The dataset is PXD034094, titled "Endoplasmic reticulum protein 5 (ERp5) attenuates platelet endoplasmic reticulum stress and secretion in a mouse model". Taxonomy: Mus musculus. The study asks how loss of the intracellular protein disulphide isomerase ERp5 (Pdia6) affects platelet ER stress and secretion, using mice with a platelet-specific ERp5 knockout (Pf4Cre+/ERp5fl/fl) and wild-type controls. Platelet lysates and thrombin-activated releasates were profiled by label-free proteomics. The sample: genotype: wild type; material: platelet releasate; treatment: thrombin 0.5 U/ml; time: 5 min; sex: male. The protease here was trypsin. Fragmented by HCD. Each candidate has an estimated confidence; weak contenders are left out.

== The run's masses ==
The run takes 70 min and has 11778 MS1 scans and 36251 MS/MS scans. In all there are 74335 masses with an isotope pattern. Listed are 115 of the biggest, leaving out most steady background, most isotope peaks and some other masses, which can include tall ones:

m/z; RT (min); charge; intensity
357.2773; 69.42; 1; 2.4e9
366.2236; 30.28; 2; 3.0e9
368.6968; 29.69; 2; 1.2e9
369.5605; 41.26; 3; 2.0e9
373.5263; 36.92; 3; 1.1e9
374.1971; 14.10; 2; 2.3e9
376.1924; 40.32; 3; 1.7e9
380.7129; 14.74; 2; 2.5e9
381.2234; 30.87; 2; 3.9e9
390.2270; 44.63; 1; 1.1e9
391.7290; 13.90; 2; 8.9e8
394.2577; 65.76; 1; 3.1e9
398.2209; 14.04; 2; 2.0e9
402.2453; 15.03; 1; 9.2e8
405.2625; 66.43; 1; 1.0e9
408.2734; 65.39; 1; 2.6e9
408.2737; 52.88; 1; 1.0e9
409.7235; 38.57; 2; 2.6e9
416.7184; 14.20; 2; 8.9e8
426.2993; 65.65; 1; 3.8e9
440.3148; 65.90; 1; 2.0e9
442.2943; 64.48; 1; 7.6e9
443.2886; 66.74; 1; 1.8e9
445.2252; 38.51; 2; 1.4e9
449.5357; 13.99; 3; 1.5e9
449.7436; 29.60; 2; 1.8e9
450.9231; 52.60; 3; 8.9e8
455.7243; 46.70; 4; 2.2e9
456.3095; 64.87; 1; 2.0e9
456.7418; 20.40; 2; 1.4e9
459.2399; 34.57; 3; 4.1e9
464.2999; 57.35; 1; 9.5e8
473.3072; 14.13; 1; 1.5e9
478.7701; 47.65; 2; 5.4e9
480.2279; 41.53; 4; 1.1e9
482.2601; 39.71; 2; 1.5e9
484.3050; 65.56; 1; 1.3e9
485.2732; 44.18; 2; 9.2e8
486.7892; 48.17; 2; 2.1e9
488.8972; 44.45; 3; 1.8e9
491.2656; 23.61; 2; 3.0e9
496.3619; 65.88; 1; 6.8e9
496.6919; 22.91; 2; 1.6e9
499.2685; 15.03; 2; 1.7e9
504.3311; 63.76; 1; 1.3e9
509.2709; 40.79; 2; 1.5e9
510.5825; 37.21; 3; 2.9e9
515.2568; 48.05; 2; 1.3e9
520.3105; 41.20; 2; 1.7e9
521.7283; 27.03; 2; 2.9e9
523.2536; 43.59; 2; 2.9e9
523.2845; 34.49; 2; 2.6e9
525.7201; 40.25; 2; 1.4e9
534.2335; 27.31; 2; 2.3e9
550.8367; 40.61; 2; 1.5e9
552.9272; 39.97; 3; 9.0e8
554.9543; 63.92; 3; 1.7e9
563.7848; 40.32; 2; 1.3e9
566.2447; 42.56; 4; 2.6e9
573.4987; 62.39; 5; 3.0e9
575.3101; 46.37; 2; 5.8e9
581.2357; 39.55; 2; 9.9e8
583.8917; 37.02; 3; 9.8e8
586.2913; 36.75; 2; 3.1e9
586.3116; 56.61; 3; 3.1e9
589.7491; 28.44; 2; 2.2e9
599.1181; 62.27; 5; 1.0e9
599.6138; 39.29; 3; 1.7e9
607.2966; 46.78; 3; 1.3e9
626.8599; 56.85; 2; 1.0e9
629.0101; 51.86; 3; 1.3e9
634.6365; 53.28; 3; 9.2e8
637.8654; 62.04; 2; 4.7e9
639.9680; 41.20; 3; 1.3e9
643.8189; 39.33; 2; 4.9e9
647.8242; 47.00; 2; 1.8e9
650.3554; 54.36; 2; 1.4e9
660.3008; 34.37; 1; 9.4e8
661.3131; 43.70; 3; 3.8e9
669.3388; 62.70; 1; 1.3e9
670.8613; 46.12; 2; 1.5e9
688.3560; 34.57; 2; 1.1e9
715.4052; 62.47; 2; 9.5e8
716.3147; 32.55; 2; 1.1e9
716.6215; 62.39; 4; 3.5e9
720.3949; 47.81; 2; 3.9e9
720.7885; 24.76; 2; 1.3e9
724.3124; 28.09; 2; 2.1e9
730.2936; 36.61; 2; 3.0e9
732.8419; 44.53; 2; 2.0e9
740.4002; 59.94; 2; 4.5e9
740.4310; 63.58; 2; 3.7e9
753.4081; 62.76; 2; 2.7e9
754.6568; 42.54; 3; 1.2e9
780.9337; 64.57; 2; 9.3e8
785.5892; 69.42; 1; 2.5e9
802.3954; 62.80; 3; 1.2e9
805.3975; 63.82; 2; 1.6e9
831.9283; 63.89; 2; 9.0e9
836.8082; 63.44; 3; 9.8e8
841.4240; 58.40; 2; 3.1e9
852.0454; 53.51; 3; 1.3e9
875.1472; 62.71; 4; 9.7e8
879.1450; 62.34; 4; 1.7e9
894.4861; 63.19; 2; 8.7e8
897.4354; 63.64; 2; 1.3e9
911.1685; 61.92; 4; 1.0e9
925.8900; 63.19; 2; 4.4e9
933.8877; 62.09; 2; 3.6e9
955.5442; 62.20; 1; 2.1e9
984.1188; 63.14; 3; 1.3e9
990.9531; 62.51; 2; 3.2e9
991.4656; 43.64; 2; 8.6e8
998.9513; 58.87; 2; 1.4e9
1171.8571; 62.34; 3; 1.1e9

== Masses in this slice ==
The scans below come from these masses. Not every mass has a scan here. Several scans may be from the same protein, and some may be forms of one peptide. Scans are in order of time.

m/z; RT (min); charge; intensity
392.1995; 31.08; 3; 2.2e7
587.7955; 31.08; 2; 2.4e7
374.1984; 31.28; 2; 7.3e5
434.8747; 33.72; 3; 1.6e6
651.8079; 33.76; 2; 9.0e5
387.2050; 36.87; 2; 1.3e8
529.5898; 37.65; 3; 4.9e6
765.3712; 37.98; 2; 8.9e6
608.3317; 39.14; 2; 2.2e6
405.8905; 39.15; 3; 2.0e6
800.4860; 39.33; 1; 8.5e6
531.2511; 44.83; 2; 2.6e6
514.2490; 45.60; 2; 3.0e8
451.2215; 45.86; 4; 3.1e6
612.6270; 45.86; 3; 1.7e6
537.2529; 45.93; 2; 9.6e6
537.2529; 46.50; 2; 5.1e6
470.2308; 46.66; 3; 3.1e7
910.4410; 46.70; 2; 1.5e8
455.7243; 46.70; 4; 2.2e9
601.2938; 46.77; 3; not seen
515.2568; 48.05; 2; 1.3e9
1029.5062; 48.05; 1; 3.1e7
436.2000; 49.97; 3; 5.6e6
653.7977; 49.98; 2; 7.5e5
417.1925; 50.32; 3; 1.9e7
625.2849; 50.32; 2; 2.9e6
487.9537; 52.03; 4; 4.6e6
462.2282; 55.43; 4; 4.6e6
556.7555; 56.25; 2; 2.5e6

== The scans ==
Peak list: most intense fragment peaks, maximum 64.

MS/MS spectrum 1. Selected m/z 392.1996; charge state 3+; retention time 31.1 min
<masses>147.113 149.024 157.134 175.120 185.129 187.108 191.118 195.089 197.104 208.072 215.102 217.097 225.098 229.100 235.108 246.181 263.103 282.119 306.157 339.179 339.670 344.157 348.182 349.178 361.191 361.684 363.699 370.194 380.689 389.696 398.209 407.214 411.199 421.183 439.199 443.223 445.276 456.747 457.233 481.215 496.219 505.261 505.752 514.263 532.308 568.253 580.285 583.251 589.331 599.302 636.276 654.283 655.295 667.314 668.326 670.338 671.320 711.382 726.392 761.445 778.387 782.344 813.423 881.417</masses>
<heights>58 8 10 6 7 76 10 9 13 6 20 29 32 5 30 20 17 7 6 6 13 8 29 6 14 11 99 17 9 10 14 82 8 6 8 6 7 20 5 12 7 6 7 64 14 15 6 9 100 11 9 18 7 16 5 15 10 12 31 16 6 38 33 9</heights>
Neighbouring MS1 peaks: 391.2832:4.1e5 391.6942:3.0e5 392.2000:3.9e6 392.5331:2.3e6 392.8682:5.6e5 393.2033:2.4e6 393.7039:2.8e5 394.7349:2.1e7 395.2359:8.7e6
Proposed sequence: FDVSHGSAQVK (99%)
Peak annotations:
mz,ion
147.113,y(1)
246.181,y(2)
445.276,y(4)
532.308,y(5)
589.331,y(6)
726.392,y(7)
363.699,y(7)++
813.423,y(8)
407.214,y(8)++
456.747,y(9)++
514.263,y(10)++
263.103,b(2)
398.209,y(8)-H2O++
505.261,y(10)-H2O++
505.752,y(10)-NH3++
344.157,b(3)-H2O
568.253,b(5)-H2O
235.108,a(2)
187.108,int VS
195.089,int HG
197.104,int SH-CO
215.102,int DV
225.098,int SH
282.119,int SHG

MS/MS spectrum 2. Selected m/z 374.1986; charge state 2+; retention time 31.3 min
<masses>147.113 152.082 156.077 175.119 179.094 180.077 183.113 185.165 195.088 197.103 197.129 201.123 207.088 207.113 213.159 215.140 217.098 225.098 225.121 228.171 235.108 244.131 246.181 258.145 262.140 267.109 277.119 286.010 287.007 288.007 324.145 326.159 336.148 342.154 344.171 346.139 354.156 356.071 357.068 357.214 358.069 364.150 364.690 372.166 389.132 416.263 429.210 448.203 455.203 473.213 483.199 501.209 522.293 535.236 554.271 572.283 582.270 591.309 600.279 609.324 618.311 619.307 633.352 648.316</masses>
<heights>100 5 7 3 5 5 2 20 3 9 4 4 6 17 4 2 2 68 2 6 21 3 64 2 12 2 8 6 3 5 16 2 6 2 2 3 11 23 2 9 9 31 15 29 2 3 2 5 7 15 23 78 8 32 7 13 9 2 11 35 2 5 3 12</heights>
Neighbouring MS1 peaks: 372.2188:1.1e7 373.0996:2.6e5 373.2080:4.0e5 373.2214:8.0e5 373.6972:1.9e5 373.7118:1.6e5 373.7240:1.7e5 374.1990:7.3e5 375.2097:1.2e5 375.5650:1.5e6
Proposed sequence: VLSGEDK (99%)
Peak annotations:
mz,ion
147.113,y(1)
262.140,y(2)
448.203,y(4)
535.236,y(5)
648.316,y(6)
213.159,b(2)
357.214,b(4)
244.131,y(2)-H2O
185.165,a(2)
258.145,int LSG
389.132,int SGED

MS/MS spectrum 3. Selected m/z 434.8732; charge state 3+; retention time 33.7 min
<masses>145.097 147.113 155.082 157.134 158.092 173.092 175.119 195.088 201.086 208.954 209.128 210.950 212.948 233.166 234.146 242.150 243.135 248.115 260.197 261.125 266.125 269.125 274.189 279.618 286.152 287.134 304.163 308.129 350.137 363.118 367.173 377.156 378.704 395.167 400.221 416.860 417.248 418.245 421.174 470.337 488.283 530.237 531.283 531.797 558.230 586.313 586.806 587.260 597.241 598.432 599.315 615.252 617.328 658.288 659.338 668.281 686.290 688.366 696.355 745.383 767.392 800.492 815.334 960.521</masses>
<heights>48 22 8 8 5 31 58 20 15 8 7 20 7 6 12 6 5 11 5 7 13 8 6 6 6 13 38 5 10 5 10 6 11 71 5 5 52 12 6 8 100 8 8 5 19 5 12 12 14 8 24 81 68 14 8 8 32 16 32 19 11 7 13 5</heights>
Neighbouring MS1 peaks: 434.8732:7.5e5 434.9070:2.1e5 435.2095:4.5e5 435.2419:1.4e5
Proposed sequence: HGAEYGAEALER (99%)
Peak annotations:
mz,ion
175.119,y(1)
304.163,y(2)
417.248,y(3)
209.128,y(3)++
488.283,y(4)
617.328,y(5)
688.366,y(6)
745.383,y(7)
195.088,b(2)
266.125,b(3)
395.167,b(4)
558.230,b(5)
279.618,b(5)++
615.252,b(6)
308.129,b(6)++
686.290,b(7)
815.334,b(8)
158.092,y(1)-NH3
286.152,y(2)-H2O
287.134,y(2)-NH3
400.221,y(3)-NH3
599.315,y(5)-H2O
248.115,b(3)-H2O
377.156,b(4)-H2O
597.241,b(6)-H2O
668.281,b(7)-H2O
367.173,a(4)
530.237,a(5)
587.260,a(6)
173.092,int AE-CO
201.086,int AE
243.135,int LE
350.137,int EYG
421.174,int GAEY

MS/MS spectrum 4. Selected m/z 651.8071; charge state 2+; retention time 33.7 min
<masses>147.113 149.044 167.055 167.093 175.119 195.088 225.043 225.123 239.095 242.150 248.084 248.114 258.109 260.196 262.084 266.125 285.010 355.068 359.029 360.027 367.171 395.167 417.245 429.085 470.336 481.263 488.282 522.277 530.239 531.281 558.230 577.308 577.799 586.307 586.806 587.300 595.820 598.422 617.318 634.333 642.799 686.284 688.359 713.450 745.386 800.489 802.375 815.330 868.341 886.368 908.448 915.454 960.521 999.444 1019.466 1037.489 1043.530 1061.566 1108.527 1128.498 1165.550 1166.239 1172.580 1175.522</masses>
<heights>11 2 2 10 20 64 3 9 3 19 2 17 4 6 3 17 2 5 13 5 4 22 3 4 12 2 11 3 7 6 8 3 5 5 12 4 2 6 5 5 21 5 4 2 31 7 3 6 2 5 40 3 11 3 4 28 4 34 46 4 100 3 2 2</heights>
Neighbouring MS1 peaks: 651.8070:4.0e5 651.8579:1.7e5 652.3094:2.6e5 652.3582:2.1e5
Same neutral mass as scan 3, in a different charge state and at about the same time. Shared peaks include scan 3's b(7), b(8), y(1), y(3), y(4), y(5), y(6) and y(7).
Proposed sequence: HGAEYGAEALER (99%)
Peak annotations:
mz,ion
175.119,y(1)
417.245,y(3)
488.282,y(4)
617.318,y(5)
688.359,y(6)
745.386,y(7)
908.448,y(8)
1037.489,y(9)
1108.527,y(10)
1165.550,y(11)
195.088,b(2)
266.125,b(3)
395.167,b(4)
558.230,b(5)
686.284,b(7)
815.330,b(8)
886.368,b(9)
999.444,b(10)
1128.498,b(11)
248.114,b(3)-H2O
167.093,a(2)
367.171,a(4)
530.239,a(5)
642.799,parent-H2O++
258.109,int GAE

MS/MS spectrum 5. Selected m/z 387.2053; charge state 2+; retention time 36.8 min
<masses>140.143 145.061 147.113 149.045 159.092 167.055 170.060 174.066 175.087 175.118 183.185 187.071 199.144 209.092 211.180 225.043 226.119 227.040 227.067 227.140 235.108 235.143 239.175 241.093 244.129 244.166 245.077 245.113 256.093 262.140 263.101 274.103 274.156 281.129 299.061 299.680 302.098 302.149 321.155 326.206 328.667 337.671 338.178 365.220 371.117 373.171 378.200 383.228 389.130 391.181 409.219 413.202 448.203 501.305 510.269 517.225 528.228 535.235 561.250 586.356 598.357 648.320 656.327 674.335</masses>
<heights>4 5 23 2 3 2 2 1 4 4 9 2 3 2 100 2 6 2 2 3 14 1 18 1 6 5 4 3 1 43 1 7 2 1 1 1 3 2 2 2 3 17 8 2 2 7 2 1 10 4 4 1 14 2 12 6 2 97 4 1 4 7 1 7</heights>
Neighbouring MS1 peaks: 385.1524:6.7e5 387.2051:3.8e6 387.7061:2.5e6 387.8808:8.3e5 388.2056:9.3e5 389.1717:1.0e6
Compared with scan 2, this peptide measures about 26.01 Da heavier. Recurring here: that scan's y(1), y(2), y(4), y(5) and y(6). Shifted by that mass: scan 2's b(2) to 239.175, b(4) to 383.228.
Proposed sequence: (+26)-VLSGEDK (65%)
Peak annotations:
mz,ion
147.113,y(1)
262.140,y(2)
391.181,y(3)
448.203,y(4)
535.235,y(5)
648.320,y(6)
239.175,b(2)
326.206,b(3)
383.228,b(4)
244.129,y(2)-H2O
245.113,y(2)-NH3
373.171,y(3)-H2O
517.225,y(5)-H2O
365.220,b(4)-H2O
211.180,a(2)
378.200,parent-H2O++
145.061,int SG
187.071,int GE
227.067,int ED-H2O
245.077,int ED
256.093,int SGE-H2O
274.103,int SGE
302.098,int GED
389.130,int SGED

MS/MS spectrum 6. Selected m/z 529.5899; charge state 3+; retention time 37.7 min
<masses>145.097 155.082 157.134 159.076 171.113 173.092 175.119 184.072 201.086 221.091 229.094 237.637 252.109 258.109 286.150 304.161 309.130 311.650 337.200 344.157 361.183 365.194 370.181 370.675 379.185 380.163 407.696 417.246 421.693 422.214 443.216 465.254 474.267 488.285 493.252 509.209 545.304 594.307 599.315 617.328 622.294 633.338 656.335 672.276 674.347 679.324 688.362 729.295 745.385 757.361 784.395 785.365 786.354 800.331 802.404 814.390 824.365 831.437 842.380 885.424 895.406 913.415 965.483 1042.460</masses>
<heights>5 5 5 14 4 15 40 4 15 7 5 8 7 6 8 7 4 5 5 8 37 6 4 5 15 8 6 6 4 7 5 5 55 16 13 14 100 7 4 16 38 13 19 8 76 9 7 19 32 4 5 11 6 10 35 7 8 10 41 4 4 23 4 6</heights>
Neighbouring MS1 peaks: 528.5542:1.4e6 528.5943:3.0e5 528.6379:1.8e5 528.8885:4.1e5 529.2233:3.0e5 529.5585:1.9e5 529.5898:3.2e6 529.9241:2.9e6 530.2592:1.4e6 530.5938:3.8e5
Against scan 3, the neutral mass is about 284.15 Da heavier. The peaks in common include scan 3's y(1). Shifted by that mass, divided by the ion's charge: scan 3's b(5) to 842.380 (b(9) here), b(5)++ to 421.693 (b(9)++ here).
Proposed sequence: IGGHGAEYGAEALE(cam)R (75%)
Peak annotations:
mz,ion
175.119,y(1)
361.183,y(2)
474.267,y(3)
237.637,y(3)++
545.304,y(4)
674.347,y(5)
745.385,y(6)
802.404,y(7)
171.113,b(2)
365.194,b(4)
422.214,b(5)
493.252,b(6)
622.294,b(7)
311.650,b(7)++
785.365,b(8)
842.380,b(9)
421.693,b(9)++
913.415,b(10)
1042.460,b(11)
344.157,y(2)-NH3
656.335,y(5)-H2O
784.395,y(7)-H2O
824.365,b(9)-H2O
895.406,b(10)-H2O
337.200,a(4)
465.254,a(6)
757.361,a(8)
814.390,a(9)
885.424,a(10)
173.092,int AE-CO
201.086,int AE
221.091,int YG
252.109,int GGH
258.109,int GAE
309.130,int GGHG

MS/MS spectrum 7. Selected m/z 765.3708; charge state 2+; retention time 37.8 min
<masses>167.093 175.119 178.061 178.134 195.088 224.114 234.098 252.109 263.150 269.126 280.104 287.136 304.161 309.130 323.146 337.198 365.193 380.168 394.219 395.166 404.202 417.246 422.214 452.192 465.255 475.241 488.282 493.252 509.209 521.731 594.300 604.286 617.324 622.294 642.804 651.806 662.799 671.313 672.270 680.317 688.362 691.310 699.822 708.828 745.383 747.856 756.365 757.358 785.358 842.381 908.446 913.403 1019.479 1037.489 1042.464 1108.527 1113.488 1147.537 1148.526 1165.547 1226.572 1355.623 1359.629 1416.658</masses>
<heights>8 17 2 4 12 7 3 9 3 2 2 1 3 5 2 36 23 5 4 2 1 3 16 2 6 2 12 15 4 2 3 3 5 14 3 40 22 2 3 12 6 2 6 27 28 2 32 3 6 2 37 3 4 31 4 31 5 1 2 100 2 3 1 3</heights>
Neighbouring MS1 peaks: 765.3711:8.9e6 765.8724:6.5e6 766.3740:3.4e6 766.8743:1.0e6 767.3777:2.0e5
Relative to scan 4, this peptide measures about 227.13 Da heavier. Recurring here: scan 4's y(4), y(5), y(6), y(7), y(8), y(9), y(10) and y(11). Shifted by that mass: scan 4's b(2) to 422.214 (b(5) here), b(3) to 493.252 (b(6) here), b(4) to 622.294 (b(7) here), b(5) to 785.358 (b(8) here), b(8) to 1042.464 (b(11) here).
Proposed sequence: IGGHGAEYGAEALER (99%)
Peak annotations:
mz,ion
175.119,y(1)
304.161,y(2)
417.246,y(3)
488.282,y(4)
617.324,y(5)
688.362,y(6)
745.383,y(7)
908.446,y(8)
1037.489,y(9)
1108.527,y(10)
1165.547,y(11)
651.806,y(12)++
1359.629,y(13)
680.317,y(13)++
1416.658,y(14)
708.828,y(14)++
365.193,b(4)
422.214,b(5)
493.252,b(6)
622.294,b(7)
785.358,b(8)
842.381,b(9)
1042.464,b(11)
521.731,b(11)++
1113.488,b(12)
1226.572,b(13)
1355.623,b(14)
287.136,y(2)-NH3
1019.479,y(9)-H2O
1147.537,y(11)-H2O
1148.526,y(11)-NH3
642.804,y(12)-H2O++
671.313,y(13)-H2O++
699.822,y(14)-H2O++
404.202,b(5)-H2O
475.241,b(6)-H2O
604.286,b(7)-H2O
337.198,a(4)
394.219,a(5)
465.255,a(6)
594.300,a(7)
757.358,a(8)
756.365,parent-H2O++
167.093,int GH-CO
195.088,int GH
252.109,int GGH
309.130,int GGHG
323.146,int GHGA
395.166,int HGAE

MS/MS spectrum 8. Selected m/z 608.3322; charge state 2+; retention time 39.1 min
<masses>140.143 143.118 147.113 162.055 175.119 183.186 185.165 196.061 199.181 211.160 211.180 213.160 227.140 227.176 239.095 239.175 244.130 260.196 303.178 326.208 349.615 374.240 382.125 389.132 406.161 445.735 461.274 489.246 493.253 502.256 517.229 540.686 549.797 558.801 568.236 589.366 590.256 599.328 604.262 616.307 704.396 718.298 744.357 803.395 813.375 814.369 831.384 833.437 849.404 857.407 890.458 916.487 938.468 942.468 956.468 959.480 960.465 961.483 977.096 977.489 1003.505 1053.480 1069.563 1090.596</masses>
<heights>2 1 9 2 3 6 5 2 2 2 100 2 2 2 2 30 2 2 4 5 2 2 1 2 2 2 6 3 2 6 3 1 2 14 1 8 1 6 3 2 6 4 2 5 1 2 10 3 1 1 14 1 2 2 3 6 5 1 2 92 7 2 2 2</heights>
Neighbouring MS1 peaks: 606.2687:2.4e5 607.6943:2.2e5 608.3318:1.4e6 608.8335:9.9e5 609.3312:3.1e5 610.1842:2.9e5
Proposed sequence: unidentified

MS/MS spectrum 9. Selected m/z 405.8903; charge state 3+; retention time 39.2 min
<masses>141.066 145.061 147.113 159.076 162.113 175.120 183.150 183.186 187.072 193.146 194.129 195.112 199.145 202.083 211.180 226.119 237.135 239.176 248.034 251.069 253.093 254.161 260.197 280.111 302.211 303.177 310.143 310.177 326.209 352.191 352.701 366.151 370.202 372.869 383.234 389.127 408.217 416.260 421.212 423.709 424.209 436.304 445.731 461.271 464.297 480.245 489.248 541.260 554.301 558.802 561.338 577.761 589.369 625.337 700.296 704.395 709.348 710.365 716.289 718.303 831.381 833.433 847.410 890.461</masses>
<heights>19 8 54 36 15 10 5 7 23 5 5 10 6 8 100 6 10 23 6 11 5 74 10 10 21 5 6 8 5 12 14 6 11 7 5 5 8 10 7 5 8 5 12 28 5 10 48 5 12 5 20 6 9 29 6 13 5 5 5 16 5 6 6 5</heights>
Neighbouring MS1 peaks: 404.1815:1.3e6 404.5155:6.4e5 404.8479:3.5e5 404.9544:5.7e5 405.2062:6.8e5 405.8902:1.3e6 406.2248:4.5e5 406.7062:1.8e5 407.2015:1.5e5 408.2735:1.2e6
Proposed sequence: (+26)-VLSGEDKSNIK (65%)
Peak annotations:
mz,ion
147.113,y(1)
260.197,y(2)
461.271,y(4)
589.369,y(5)
704.395,y(6)
352.701,y(6)++
833.433,y(7)
890.461,y(8)
445.731,y(8)++
489.248,y(9)++
239.176,b(2)
326.209,b(3)
383.234,b(4)
408.217,y(7)-H2O++
480.245,y(9)-H2O++
211.180,a(2)

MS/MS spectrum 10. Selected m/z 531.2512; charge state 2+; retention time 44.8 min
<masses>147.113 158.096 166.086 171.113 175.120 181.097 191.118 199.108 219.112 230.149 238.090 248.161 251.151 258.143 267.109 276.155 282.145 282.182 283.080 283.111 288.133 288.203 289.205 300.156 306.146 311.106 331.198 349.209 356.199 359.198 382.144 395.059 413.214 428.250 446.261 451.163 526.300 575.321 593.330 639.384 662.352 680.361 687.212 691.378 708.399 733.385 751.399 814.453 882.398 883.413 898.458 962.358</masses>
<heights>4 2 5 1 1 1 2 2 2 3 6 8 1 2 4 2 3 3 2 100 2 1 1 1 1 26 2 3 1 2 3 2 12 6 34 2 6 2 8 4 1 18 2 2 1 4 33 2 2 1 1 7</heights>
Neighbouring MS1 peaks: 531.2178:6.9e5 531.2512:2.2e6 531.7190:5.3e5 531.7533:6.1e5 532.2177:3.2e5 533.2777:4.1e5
Proposed sequence: M(diox)FASFPTTK (90%)
Peak annotations:
mz,ion
147.113,y(1)
248.161,y(2)
349.209,y(3)
446.261,y(4)
593.330,y(5)
680.361,y(6)
751.399,y(7)
311.106,b(2)
382.144,b(3)
230.149,y(2)-H2O
331.198,y(3)-H2O
428.250,y(4)-H2O
575.321,y(5)-H2O
662.352,y(6)-H2O
733.385,y(7)-H2O
451.163,b(4)-H2O
283.111,a(2)
171.113,int PT-CO
181.097,int PT-H2O
191.118,int FA-CO
199.108,int PT
219.112,int FA
282.145,int PTT-H2O
288.133,int FAS-H2O
300.156,int PTT
306.146,int FAS

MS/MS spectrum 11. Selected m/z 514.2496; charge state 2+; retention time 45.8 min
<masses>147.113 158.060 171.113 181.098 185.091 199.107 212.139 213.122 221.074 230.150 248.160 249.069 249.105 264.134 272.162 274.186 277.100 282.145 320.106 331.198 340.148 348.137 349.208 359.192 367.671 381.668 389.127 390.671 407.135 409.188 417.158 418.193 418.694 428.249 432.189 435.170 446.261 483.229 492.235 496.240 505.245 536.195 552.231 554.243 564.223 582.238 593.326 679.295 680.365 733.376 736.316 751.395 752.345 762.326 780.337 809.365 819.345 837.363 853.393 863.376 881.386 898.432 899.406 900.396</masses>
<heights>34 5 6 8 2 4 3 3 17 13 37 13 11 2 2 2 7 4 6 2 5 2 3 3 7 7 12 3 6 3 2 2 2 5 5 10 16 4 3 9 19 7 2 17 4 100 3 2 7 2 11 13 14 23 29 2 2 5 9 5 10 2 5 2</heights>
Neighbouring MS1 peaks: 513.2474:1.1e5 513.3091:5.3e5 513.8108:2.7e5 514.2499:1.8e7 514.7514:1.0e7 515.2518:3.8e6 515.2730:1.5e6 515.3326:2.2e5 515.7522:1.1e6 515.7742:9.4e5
Proposed sequence: none found

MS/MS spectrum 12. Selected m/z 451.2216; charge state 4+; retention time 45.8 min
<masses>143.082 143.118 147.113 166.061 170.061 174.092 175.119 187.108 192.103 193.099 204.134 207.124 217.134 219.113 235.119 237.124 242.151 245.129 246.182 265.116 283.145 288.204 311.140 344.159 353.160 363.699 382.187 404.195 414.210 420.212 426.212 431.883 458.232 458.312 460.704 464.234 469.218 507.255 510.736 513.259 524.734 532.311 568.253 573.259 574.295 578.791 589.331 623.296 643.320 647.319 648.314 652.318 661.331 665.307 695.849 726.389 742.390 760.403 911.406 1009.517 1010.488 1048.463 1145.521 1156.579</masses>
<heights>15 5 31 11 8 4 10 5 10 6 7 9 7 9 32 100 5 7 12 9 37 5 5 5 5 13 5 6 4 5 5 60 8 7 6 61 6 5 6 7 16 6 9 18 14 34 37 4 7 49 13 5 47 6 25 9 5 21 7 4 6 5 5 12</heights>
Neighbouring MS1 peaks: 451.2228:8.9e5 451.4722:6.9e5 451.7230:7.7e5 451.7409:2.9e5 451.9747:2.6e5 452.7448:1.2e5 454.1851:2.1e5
Proposed sequence: TYFPHFD(-h2o)VSHGSAQVK (50%); or TYFPHFDVS(-h2o)HGSAQVK (40%)
The site of the modification is ambiguous.
Peak annotations, taking the likeliest candidate:
mz,ion
147.113,y(1)
246.182,y(2)
532.311,y(5)
589.331,y(6)
726.389,y(7)
363.699,y(7)++
1009.517,y(10)
1156.579,y(11)
578.791,y(11)++
647.319,y(12)++
431.883,y(12)+++
695.849,y(13)++
464.234,y(13)+++
513.259,y(14)+++
265.116,b(2)
237.124,a(2)
187.108,int VS
207.124,int PH-CO
217.134,int FP-CO
235.119,int PH
245.129,int FP
283.145,int YF-CO
311.140,int YF
344.159,int FD(-h2o)V
353.160,int HGSA
382.187,int FPH
665.307,int PHFD(-h2o)VS

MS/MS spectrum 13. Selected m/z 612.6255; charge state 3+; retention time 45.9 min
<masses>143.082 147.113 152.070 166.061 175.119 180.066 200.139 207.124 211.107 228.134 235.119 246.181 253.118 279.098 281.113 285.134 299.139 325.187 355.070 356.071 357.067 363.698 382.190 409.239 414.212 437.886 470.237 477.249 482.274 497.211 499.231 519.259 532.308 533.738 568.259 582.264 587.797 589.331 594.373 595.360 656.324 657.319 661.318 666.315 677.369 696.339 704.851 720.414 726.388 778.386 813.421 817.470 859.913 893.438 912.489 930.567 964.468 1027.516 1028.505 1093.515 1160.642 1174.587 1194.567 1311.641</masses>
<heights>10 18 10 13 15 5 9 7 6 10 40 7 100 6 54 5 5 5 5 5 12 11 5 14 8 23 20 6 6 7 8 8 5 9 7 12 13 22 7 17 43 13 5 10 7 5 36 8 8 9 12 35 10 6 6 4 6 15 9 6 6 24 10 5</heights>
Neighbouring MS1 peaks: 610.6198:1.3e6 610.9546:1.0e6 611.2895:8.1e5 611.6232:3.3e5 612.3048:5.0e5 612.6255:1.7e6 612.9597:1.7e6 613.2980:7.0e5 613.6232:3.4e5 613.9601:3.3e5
Proposed sequence: unassigned

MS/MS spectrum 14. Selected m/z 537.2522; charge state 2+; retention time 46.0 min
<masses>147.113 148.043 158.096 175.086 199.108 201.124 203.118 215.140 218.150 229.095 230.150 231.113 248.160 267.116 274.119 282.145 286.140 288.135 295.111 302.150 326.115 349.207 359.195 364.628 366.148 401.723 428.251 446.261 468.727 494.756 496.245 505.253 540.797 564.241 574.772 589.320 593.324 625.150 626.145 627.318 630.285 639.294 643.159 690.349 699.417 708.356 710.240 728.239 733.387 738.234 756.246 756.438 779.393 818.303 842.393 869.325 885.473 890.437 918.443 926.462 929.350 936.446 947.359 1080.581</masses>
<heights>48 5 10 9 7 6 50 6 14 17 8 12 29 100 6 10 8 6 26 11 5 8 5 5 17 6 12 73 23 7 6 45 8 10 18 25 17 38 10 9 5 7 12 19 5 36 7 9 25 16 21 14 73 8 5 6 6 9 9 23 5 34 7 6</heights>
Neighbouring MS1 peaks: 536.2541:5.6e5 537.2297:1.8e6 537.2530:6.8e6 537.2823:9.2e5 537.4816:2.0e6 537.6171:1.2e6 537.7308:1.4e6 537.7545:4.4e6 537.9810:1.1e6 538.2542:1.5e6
Against scan 10, the neutral mass is about 12.00 Da heavier. The peaks in common include scan 10's y(1), y(2), y(3), y(4) and y(5).
Proposed sequence: M(ox)FAS(fo)FPTTK (90%)
Peak annotations:
mz,ion
147.113,y(1)
248.160,y(2)
349.207,y(3)
446.261,y(4)
593.324,y(5)
708.356,y(6)
779.393,y(7)
926.462,y(8)
295.111,b(2)
366.148,b(3)
230.150,y(2)-H2O
428.251,y(4)-H2O
690.349,y(6)-H2O
231.113,b(2)-CH4SO
302.150,b(3)-CH4SO
564.241,b(5)-CH4SO
267.116,a(2)
505.253,parent-CH4SO++
199.108,int PT

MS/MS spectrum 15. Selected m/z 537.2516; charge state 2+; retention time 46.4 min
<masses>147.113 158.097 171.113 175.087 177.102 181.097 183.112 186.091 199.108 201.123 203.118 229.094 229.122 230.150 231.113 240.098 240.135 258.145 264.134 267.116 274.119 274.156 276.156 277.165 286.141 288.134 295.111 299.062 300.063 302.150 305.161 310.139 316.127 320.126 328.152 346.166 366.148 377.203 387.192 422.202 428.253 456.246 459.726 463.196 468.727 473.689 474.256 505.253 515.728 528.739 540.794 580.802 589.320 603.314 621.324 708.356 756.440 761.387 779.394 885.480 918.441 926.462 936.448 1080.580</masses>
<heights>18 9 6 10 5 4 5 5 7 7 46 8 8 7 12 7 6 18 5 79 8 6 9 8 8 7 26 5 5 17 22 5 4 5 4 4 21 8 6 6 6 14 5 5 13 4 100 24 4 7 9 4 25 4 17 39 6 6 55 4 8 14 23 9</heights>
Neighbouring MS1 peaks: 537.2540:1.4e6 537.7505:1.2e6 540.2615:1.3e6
Same precursor as scan 14 and at about the same time. A modification may sit on another residue here, which would move the fragments between the two sites. The peaks in common include scan 14's b(2), b(3), y(1), y(6), y(7) and y(8).
Proposed sequence: M(ox)FASFPTT(fo)K (80%); or M(ox)FASFPT(fo)TK (10%)
The site of the modification is ambiguous.
Peak annotations, taking the likeliest candidate:
mz,ion
147.113,y(1)
276.156,y(2)
377.203,y(3)
474.256,y(4)
621.324,y(5)
708.356,y(6)
779.394,y(7)
926.462,y(8)
295.111,b(2)
366.148,b(3)
258.145,y(2)-H2O
456.246,y(4)-H2O
603.314,y(5)-H2O
346.166,y(6)-NH3++
761.387,y(7)-H2O
231.113,b(2)-CH4SO
302.150,b(3)-CH4SO
267.116,a(2)
505.253,parent-CH4SO++
528.739,parent-NH3++
171.113,int PT-CO
181.097,int PT-H2O
199.108,int PT
310.139,int PTT(fo)-H2O
328.152,int PTT(fo)

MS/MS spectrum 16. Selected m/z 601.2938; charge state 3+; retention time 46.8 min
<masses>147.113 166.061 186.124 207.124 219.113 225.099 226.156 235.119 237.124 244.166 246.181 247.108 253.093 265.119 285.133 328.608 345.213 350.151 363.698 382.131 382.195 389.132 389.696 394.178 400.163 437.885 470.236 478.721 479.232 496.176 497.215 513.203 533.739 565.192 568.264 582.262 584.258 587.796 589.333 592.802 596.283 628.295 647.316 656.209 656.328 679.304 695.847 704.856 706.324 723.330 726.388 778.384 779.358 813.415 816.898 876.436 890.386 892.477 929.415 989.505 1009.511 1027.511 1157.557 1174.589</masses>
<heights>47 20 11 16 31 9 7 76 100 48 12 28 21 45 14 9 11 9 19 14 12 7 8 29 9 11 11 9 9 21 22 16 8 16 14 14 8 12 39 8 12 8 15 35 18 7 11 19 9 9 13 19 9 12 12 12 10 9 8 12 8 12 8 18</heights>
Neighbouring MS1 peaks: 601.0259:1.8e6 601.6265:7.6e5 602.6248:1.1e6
Compared with scan 1, this peptide measures about 627.28 Da heavier. Shared peaks include that scan's y(1), y(2), y(6), y(7), y(7)++ and y(8). Shifted by that mass: that scan's b(2) to 890.386 (b(7) here).
Proposed sequence: T(-h2o)YFPHFDVSHGSAQVK (85%)
Peak annotations:
mz,ion
147.113,y(1)
246.181,y(2)
589.333,y(6)
726.388,y(7)
363.698,y(7)++
813.415,y(8)
1027.511,y(10)
1174.589,y(11)
587.796,y(11)++
656.328,y(12)++
704.856,y(13)++
470.236,y(13)+++
778.384,y(14)++
247.108,b(2)
394.178,b(3)
628.295,b(5)
890.386,b(7)
679.304,b(12)++
1009.511,y(10)-H2O
1157.557,y(11)-NH3
647.316,y(12)-H2O++
695.847,y(13)-H2O++
219.113,a(2)
400.163,int HFD
497.215,int PHFD
596.283,int PHFDV

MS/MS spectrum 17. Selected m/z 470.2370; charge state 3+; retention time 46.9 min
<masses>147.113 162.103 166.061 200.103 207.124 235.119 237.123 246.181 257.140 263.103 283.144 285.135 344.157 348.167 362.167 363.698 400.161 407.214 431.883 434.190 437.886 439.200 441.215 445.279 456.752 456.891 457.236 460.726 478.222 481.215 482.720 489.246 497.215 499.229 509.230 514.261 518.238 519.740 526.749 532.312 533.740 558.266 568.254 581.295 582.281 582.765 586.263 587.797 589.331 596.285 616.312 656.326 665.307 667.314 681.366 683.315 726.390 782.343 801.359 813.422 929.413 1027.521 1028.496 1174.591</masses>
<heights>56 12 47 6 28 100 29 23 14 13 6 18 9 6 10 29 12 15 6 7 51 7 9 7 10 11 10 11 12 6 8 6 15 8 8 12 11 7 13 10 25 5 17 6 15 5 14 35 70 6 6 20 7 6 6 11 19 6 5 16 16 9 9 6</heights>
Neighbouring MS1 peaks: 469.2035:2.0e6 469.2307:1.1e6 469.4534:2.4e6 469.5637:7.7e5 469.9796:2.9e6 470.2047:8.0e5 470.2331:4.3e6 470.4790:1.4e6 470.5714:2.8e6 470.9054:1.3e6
Relative to scan 1, the neutral mass is about 234.11 Da heavier. The peaks in common include that scan's y(5), y(6), y(7), y(7)++, y(8), y(8)++, y(9)++ and y(10)++. Shifted by that mass: scan 1's b(2) to 497.215 (b(4) here).
Proposed sequence: PHFDVSHGSAQVK (99%)
Peak annotations:
mz,ion
147.113,y(1)
246.181,y(2)
445.279,y(4)
532.312,y(5)
589.331,y(6)
726.390,y(7)
363.698,y(7)++
813.422,y(8)
407.214,y(8)++
456.752,y(9)++
1027.521,y(10)
514.261,y(10)++
1174.591,y(11)
587.797,y(11)++
656.326,y(12)++
437.886,y(12)+++
235.119,b(2)
497.215,b(4)
596.285,b(5)
683.315,b(6)
439.200,b(8)++
482.720,b(9)++
518.238,b(10)++
665.307,b(6)-H2O
509.230,b(10)-H2O++
207.124,a(2)
200.103,int AQ
257.140,int HF-CO
263.103,int FD
285.135,int HF
344.157,int GSAQ
400.161,int HFD
499.229,int HFDV

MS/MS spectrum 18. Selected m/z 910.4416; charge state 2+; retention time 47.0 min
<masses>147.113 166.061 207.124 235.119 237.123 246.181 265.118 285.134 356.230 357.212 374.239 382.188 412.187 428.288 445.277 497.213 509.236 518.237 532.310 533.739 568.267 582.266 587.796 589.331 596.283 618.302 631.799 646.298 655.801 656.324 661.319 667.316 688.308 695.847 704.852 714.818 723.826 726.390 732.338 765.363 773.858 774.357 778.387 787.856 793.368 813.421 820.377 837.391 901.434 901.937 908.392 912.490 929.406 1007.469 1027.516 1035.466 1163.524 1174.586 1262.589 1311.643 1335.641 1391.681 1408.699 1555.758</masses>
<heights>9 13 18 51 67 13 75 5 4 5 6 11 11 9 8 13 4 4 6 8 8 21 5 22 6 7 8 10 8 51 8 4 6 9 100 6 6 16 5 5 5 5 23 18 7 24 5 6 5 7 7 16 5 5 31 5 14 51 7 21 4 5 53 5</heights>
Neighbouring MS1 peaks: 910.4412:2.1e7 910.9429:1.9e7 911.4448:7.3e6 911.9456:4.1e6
Against scan 16, the neutral mass is about 18.01 Da heavier. Recurring here: that scan's y(7), y(8), y(10), y(11), y(11)++, y(12)++, y(13)++ and y(14)++. Shifted by that mass, divided by the ion's charge: that scan's b(2) to 265.118, b(3) to 412.187, b(5) to 646.298, b(7) to 908.392, b(12)++ to 688.308.
Proposed sequence: TYFPHFDVSHGSAQVK (99%)
Peak annotations:
mz,ion
147.113,y(1)
246.181,y(2)
374.239,y(3)
445.277,y(4)
532.310,y(5)
589.331,y(6)
726.390,y(7)
813.421,y(8)
912.490,y(9)
1027.516,y(10)
1174.586,y(11)
587.796,y(11)++
1311.643,y(12)
656.324,y(12)++
1408.699,y(13)
704.852,y(13)++
1555.758,y(14)
778.387,y(14)++
265.118,b(2)
412.187,b(3)
509.236,b(4)
646.298,b(5)
793.368,b(6)
908.392,b(7)
1007.469,b(8)
688.308,b(12)++
723.826,b(13)++
787.856,b(14)++
837.391,b(15)++
356.230,y(3)-H2O
357.212,y(3)-NH3
1391.681,y(13)-NH3
695.847,y(13)-H2O++
714.818,b(13)-H2O++
237.123,a(2)
618.302,a(5)
901.434,parent-H2O++
901.937,parent-NH3++
207.124,int PH-CO
235.119,int PH
285.134,int HF
382.188,int FPH
497.213,int PHFD
596.283,int PHFDV

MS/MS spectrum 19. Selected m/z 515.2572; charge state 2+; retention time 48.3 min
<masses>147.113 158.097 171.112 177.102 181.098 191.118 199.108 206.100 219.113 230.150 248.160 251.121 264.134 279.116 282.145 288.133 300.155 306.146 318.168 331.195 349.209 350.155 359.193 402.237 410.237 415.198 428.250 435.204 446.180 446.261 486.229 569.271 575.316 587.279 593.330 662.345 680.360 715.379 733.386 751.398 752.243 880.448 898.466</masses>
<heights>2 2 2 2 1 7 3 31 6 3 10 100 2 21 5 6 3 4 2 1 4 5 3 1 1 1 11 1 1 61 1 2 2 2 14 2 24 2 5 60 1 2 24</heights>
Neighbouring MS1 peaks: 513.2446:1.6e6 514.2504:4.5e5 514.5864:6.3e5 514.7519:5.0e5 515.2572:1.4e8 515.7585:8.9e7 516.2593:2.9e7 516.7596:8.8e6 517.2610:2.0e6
Relative to scan 10, the neutral mass is about 31.99 Da lighter. Shared peaks include that scan's y(1), y(2), y(3), y(4), y(5), y(6) and y(7). Shifted by that mass: that scan's b(2) to 279.116, b(3) to 350.155.
Proposed sequence: MFASFPTTK (99%)
Peak annotations:
mz,ion
147.113,y(1)
248.160,y(2)
349.209,y(3)
446.261,y(4)
593.330,y(5)
680.360,y(6)
751.398,y(7)
898.466,y(8)
279.116,b(2)
350.155,b(3)
230.150,y(2)-H2O
331.195,y(3)-H2O
428.250,y(4)-H2O
575.316,y(5)-H2O
662.345,y(6)-H2O
733.386,y(7)-H2O
880.448,y(8)-H2O
251.121,a(2)
171.112,int PT-CO
181.098,int PT-H2O
191.118,int FA-CO
199.108,int PT
219.113,int FA
282.145,int PTT-H2O
288.133,int FAS-H2O
300.155,int PTT
306.146,int FAS

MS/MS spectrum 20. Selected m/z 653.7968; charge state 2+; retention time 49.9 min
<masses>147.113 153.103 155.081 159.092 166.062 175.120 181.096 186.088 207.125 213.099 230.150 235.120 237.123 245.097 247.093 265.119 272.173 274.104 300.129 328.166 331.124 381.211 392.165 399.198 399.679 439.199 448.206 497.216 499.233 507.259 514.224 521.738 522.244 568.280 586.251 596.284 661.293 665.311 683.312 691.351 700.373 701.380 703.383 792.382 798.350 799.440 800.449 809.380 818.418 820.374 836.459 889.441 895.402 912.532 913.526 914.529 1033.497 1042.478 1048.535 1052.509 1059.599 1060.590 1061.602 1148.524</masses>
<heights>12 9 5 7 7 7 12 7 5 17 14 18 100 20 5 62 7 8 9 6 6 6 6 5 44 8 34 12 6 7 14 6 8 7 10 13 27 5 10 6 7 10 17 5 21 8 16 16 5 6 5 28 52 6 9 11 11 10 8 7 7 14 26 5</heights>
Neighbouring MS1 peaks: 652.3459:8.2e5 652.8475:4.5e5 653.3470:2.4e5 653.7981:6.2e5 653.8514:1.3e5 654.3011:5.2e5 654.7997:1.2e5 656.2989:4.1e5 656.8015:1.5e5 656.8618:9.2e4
Relative to scan 18, the neutral mass is about 513.29 Da lighter. Recurring here: scan 18's b(2). Moved by the same mass: scan 18's y(7) to 213.099 (y(2) here), y(8) to 300.129 (y(3) here), y(9) to 399.198 (y(4) here), y(10) to 514.224 (y(5) here), y(11) to 661.293 (y(6) here).
Proposed sequence: TYFPHFDVSHG (99%)
Peak annotations:
mz,ion
213.099,y(2)
300.129,y(3)
399.198,y(4)
514.224,y(5)
661.293,y(6)
798.350,y(7)
399.679,y(7)++
895.402,y(8)
448.206,y(8)++
1042.478,y(9)
521.738,y(9)++
265.119,b(2)
439.199,y(8)-H2O++
237.123,a(2)
207.125,int PH-CO
235.120,int PH
497.216,int PHFD
499.233,int HFDV
596.284,int PHFDV
683.312,int PHFDVS
522.244,y(9)++ isotope

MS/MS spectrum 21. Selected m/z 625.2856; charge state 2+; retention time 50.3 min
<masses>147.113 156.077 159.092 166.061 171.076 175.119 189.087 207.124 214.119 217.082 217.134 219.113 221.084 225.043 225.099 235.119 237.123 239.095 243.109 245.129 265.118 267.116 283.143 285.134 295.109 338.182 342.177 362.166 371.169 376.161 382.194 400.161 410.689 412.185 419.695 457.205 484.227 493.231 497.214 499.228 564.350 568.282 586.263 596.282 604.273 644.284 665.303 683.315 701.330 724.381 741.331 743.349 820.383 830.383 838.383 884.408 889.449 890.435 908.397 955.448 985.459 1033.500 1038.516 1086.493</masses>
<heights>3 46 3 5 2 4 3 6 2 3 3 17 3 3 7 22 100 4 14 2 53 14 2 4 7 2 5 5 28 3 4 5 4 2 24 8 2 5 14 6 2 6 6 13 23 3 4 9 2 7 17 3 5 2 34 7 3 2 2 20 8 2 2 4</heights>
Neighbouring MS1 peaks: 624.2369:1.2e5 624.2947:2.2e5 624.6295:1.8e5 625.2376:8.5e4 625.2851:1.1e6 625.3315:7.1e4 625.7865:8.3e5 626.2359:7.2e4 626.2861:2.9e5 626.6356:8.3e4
Against scan 20, the neutral mass is about 57.02 Da lighter. Recurring here: that scan's b(2). Shifted by that mass: that scan's y(2) to 156.077 (y(1) here), y(3) to 243.109 (y(2) here), y(4) to 342.177 (y(3) here), y(5) to 457.205 (y(4) here), y(6) to 604.273 (y(5) here).
Proposed sequence: TYFPHFDVSH (99%)
Peak annotations:
mz,ion
156.077,y(1)
243.109,y(2)
342.177,y(3)
457.205,y(4)
604.273,y(5)
741.331,y(6)
371.169,y(6)++
838.383,y(7)
419.695,y(7)++
985.459,y(8)
493.231,y(8)++
265.118,b(2)
412.185,b(3)
908.397,b(7)
225.099,y(2)-H2O
586.263,y(5)-H2O
362.166,y(6)-H2O++
410.689,y(7)-H2O++
484.227,y(8)-H2O++
237.123,a(2)
207.124,int PH-CO
217.134,int FP-CO
235.119,int PH
245.129,int FP
285.134,int HF
400.161,int HFD
497.214,int PHFD
499.228,int HFDV
596.282,int PHFDV
683.315,int PHFDVS

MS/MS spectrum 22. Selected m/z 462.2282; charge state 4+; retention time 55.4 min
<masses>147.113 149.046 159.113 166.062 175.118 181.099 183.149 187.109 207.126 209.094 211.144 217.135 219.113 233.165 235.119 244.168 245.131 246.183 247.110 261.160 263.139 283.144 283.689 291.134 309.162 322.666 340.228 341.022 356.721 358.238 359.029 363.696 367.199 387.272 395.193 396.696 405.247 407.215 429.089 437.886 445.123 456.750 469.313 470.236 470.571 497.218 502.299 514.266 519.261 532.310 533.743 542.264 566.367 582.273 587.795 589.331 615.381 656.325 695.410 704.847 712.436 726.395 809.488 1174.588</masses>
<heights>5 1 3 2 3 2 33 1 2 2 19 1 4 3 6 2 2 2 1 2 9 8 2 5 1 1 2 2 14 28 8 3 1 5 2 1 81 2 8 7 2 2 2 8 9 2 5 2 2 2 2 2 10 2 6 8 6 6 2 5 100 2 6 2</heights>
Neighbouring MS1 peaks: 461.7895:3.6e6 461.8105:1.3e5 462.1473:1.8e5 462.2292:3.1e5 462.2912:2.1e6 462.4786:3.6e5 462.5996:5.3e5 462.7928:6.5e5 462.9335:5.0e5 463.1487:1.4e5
Compared with scan 18, this peptide measures about 26.02 Da heavier. Shared peaks include that scan's y(2), y(5), y(6), y(7), y(11), y(11)++, y(12)++ and y(13)++. Moved by the same mass: that scan's b(2) to 291.134.
Proposed sequence: (+26)-TYFPHFDVSHGSAQVK (80%)
Peak annotations:
mz,ion
147.113,y(1)
246.183,y(2)
532.310,y(5)
589.331,y(6)
726.395,y(7)
363.696,y(7)++
407.215,y(8)++
456.750,y(9)++
514.266,y(10)++
1174.588,y(11)
587.795,y(11)++
656.325,y(12)++
437.886,y(12)+++
704.847,y(13)++
470.236,y(13)+++
519.261,y(14)+++
291.134,b(2)
263.139,a(2)
470.571,y(13)+++ isotope

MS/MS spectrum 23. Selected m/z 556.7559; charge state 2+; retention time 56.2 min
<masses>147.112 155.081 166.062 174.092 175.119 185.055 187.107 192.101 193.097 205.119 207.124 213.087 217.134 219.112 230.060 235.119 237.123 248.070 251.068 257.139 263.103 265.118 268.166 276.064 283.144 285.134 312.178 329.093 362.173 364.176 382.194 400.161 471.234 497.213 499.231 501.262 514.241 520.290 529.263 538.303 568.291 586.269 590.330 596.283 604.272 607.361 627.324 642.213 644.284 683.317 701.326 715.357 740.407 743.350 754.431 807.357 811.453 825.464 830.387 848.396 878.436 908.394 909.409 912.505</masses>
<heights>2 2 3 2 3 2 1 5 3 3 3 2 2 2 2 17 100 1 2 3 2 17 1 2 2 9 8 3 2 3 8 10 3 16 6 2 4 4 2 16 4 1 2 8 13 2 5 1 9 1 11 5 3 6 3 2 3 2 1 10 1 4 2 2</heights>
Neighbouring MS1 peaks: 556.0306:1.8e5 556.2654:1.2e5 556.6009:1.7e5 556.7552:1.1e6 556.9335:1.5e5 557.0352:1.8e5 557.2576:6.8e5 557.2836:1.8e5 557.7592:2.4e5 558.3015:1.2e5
Against scan 21, the neutral mass is about 137.06 Da lighter. The peaks in common include that scan's b(2) and b(7). Shifted by that mass: scan 21's y(3) to 205.119 (y(2) here), y(6) to 604.272 (y(5) here), y(7) to 701.326 (y(6) here), y(8) to 848.396 (y(7) here).
Proposed sequence: TYFPHFDVS (98%)
Peak annotations:
mz,ion
205.119,y(2)
604.272,y(5)
701.326,y(6)
848.396,y(7)
265.118,b(2)
908.394,b(7)
187.107,y(2)-H2O
683.317,y(6)-H2O
830.387,y(7)-H2O
237.123,a(2)
207.124,int PH-CO
235.119,int PH
257.139,int HF-CO
263.103,int FD
285.134,int HF
362.173,int FDV
400.161,int HFD
497.213,int PHFD
499.231,int HFDV
596.283,int PHFDV

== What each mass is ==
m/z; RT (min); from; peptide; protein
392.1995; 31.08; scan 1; FDVSHGSAQVK; Hba (or a close relative)
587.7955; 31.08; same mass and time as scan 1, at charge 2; FDVSHGSAQVK; Hba (or a close relative)
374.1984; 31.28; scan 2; VLSGEDK; Hba (or a close relative)
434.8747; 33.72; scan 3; HGAEYGAEALER; Hba (or a close relative)
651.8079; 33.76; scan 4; HGAEYGAEALER; Hba (or a close relative)
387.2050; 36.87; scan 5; (+26)-VLSGEDK (uncertain); Hba (or a close relative), if the peptide is right
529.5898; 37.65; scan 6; IGGHGAEYGAEALE(cam)R (uncertain); Hba (or a close relative), if the peptide is right
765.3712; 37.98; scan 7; IGGHGAEYGAEALER; Hba (or a close relative)
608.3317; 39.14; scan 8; unassigned; -
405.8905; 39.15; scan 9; (+26)-VLSGEDKSNIK (uncertain); Hba (or a close relative), if the peptide is right
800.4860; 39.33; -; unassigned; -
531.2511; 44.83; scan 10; M(diox)FASFPTTK; Hba (or a close relative)
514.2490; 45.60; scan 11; unassigned; -
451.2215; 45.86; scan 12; TYFPHFD(-h2o)VSHGSAQVK (site uncertain); Hba (or a close relative)
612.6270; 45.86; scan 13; unassigned; -
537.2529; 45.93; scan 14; M(ox)FAS(fo)FPTTK; Hba (or a close relative)
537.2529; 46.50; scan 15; M(ox)FASFPTT(fo)K (site uncertain); Hba (or a close relative)
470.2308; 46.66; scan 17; PHFDVSHGSAQVK; Hba (or a close relative)
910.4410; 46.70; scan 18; TYFPHFDVSHGSAQVK; Hba (or a close relative)
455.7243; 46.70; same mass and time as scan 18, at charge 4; TYFPHFDVSHGSAQVK; Hba (or a close relative)
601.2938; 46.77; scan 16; T(-h2o)YFPHFDVSHGSAQVK; Hba (or a close relative)
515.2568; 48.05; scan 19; MFASFPTTK; Hba (or a close relative)
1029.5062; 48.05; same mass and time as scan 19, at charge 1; MFASFPTTK; Hba (or a close relative)
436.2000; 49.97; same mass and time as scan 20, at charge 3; TYFPHFDVSHG; Hba (or a close relative)
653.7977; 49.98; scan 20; TYFPHFDVSHG; Hba (or a close relative)
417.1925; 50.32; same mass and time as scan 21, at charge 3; TYFPHFDVSH; Hba (or a close relative)
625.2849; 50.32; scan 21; TYFPHFDVSH; Hba (or a close relative)
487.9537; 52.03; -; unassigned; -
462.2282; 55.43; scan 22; (+26)-TYFPHFDVSHGSAQVK (uncertain); Hba (or a close relative), if the peptide is right
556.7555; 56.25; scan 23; TYFPHFDVS; Hba (or a close relative)

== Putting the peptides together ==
- Scans 1, 2, 3, 4, 7, 10, 12, 14, 15, 16, 17, 18, 19, 20, 21 and 23: 10 peptides of Hemoglobin subunit alpha (Hba, P01942). These scans cover residues 2-8 and 18-57 of its 142 residues. Scans 5, 6, 9 and 22 may belong here too.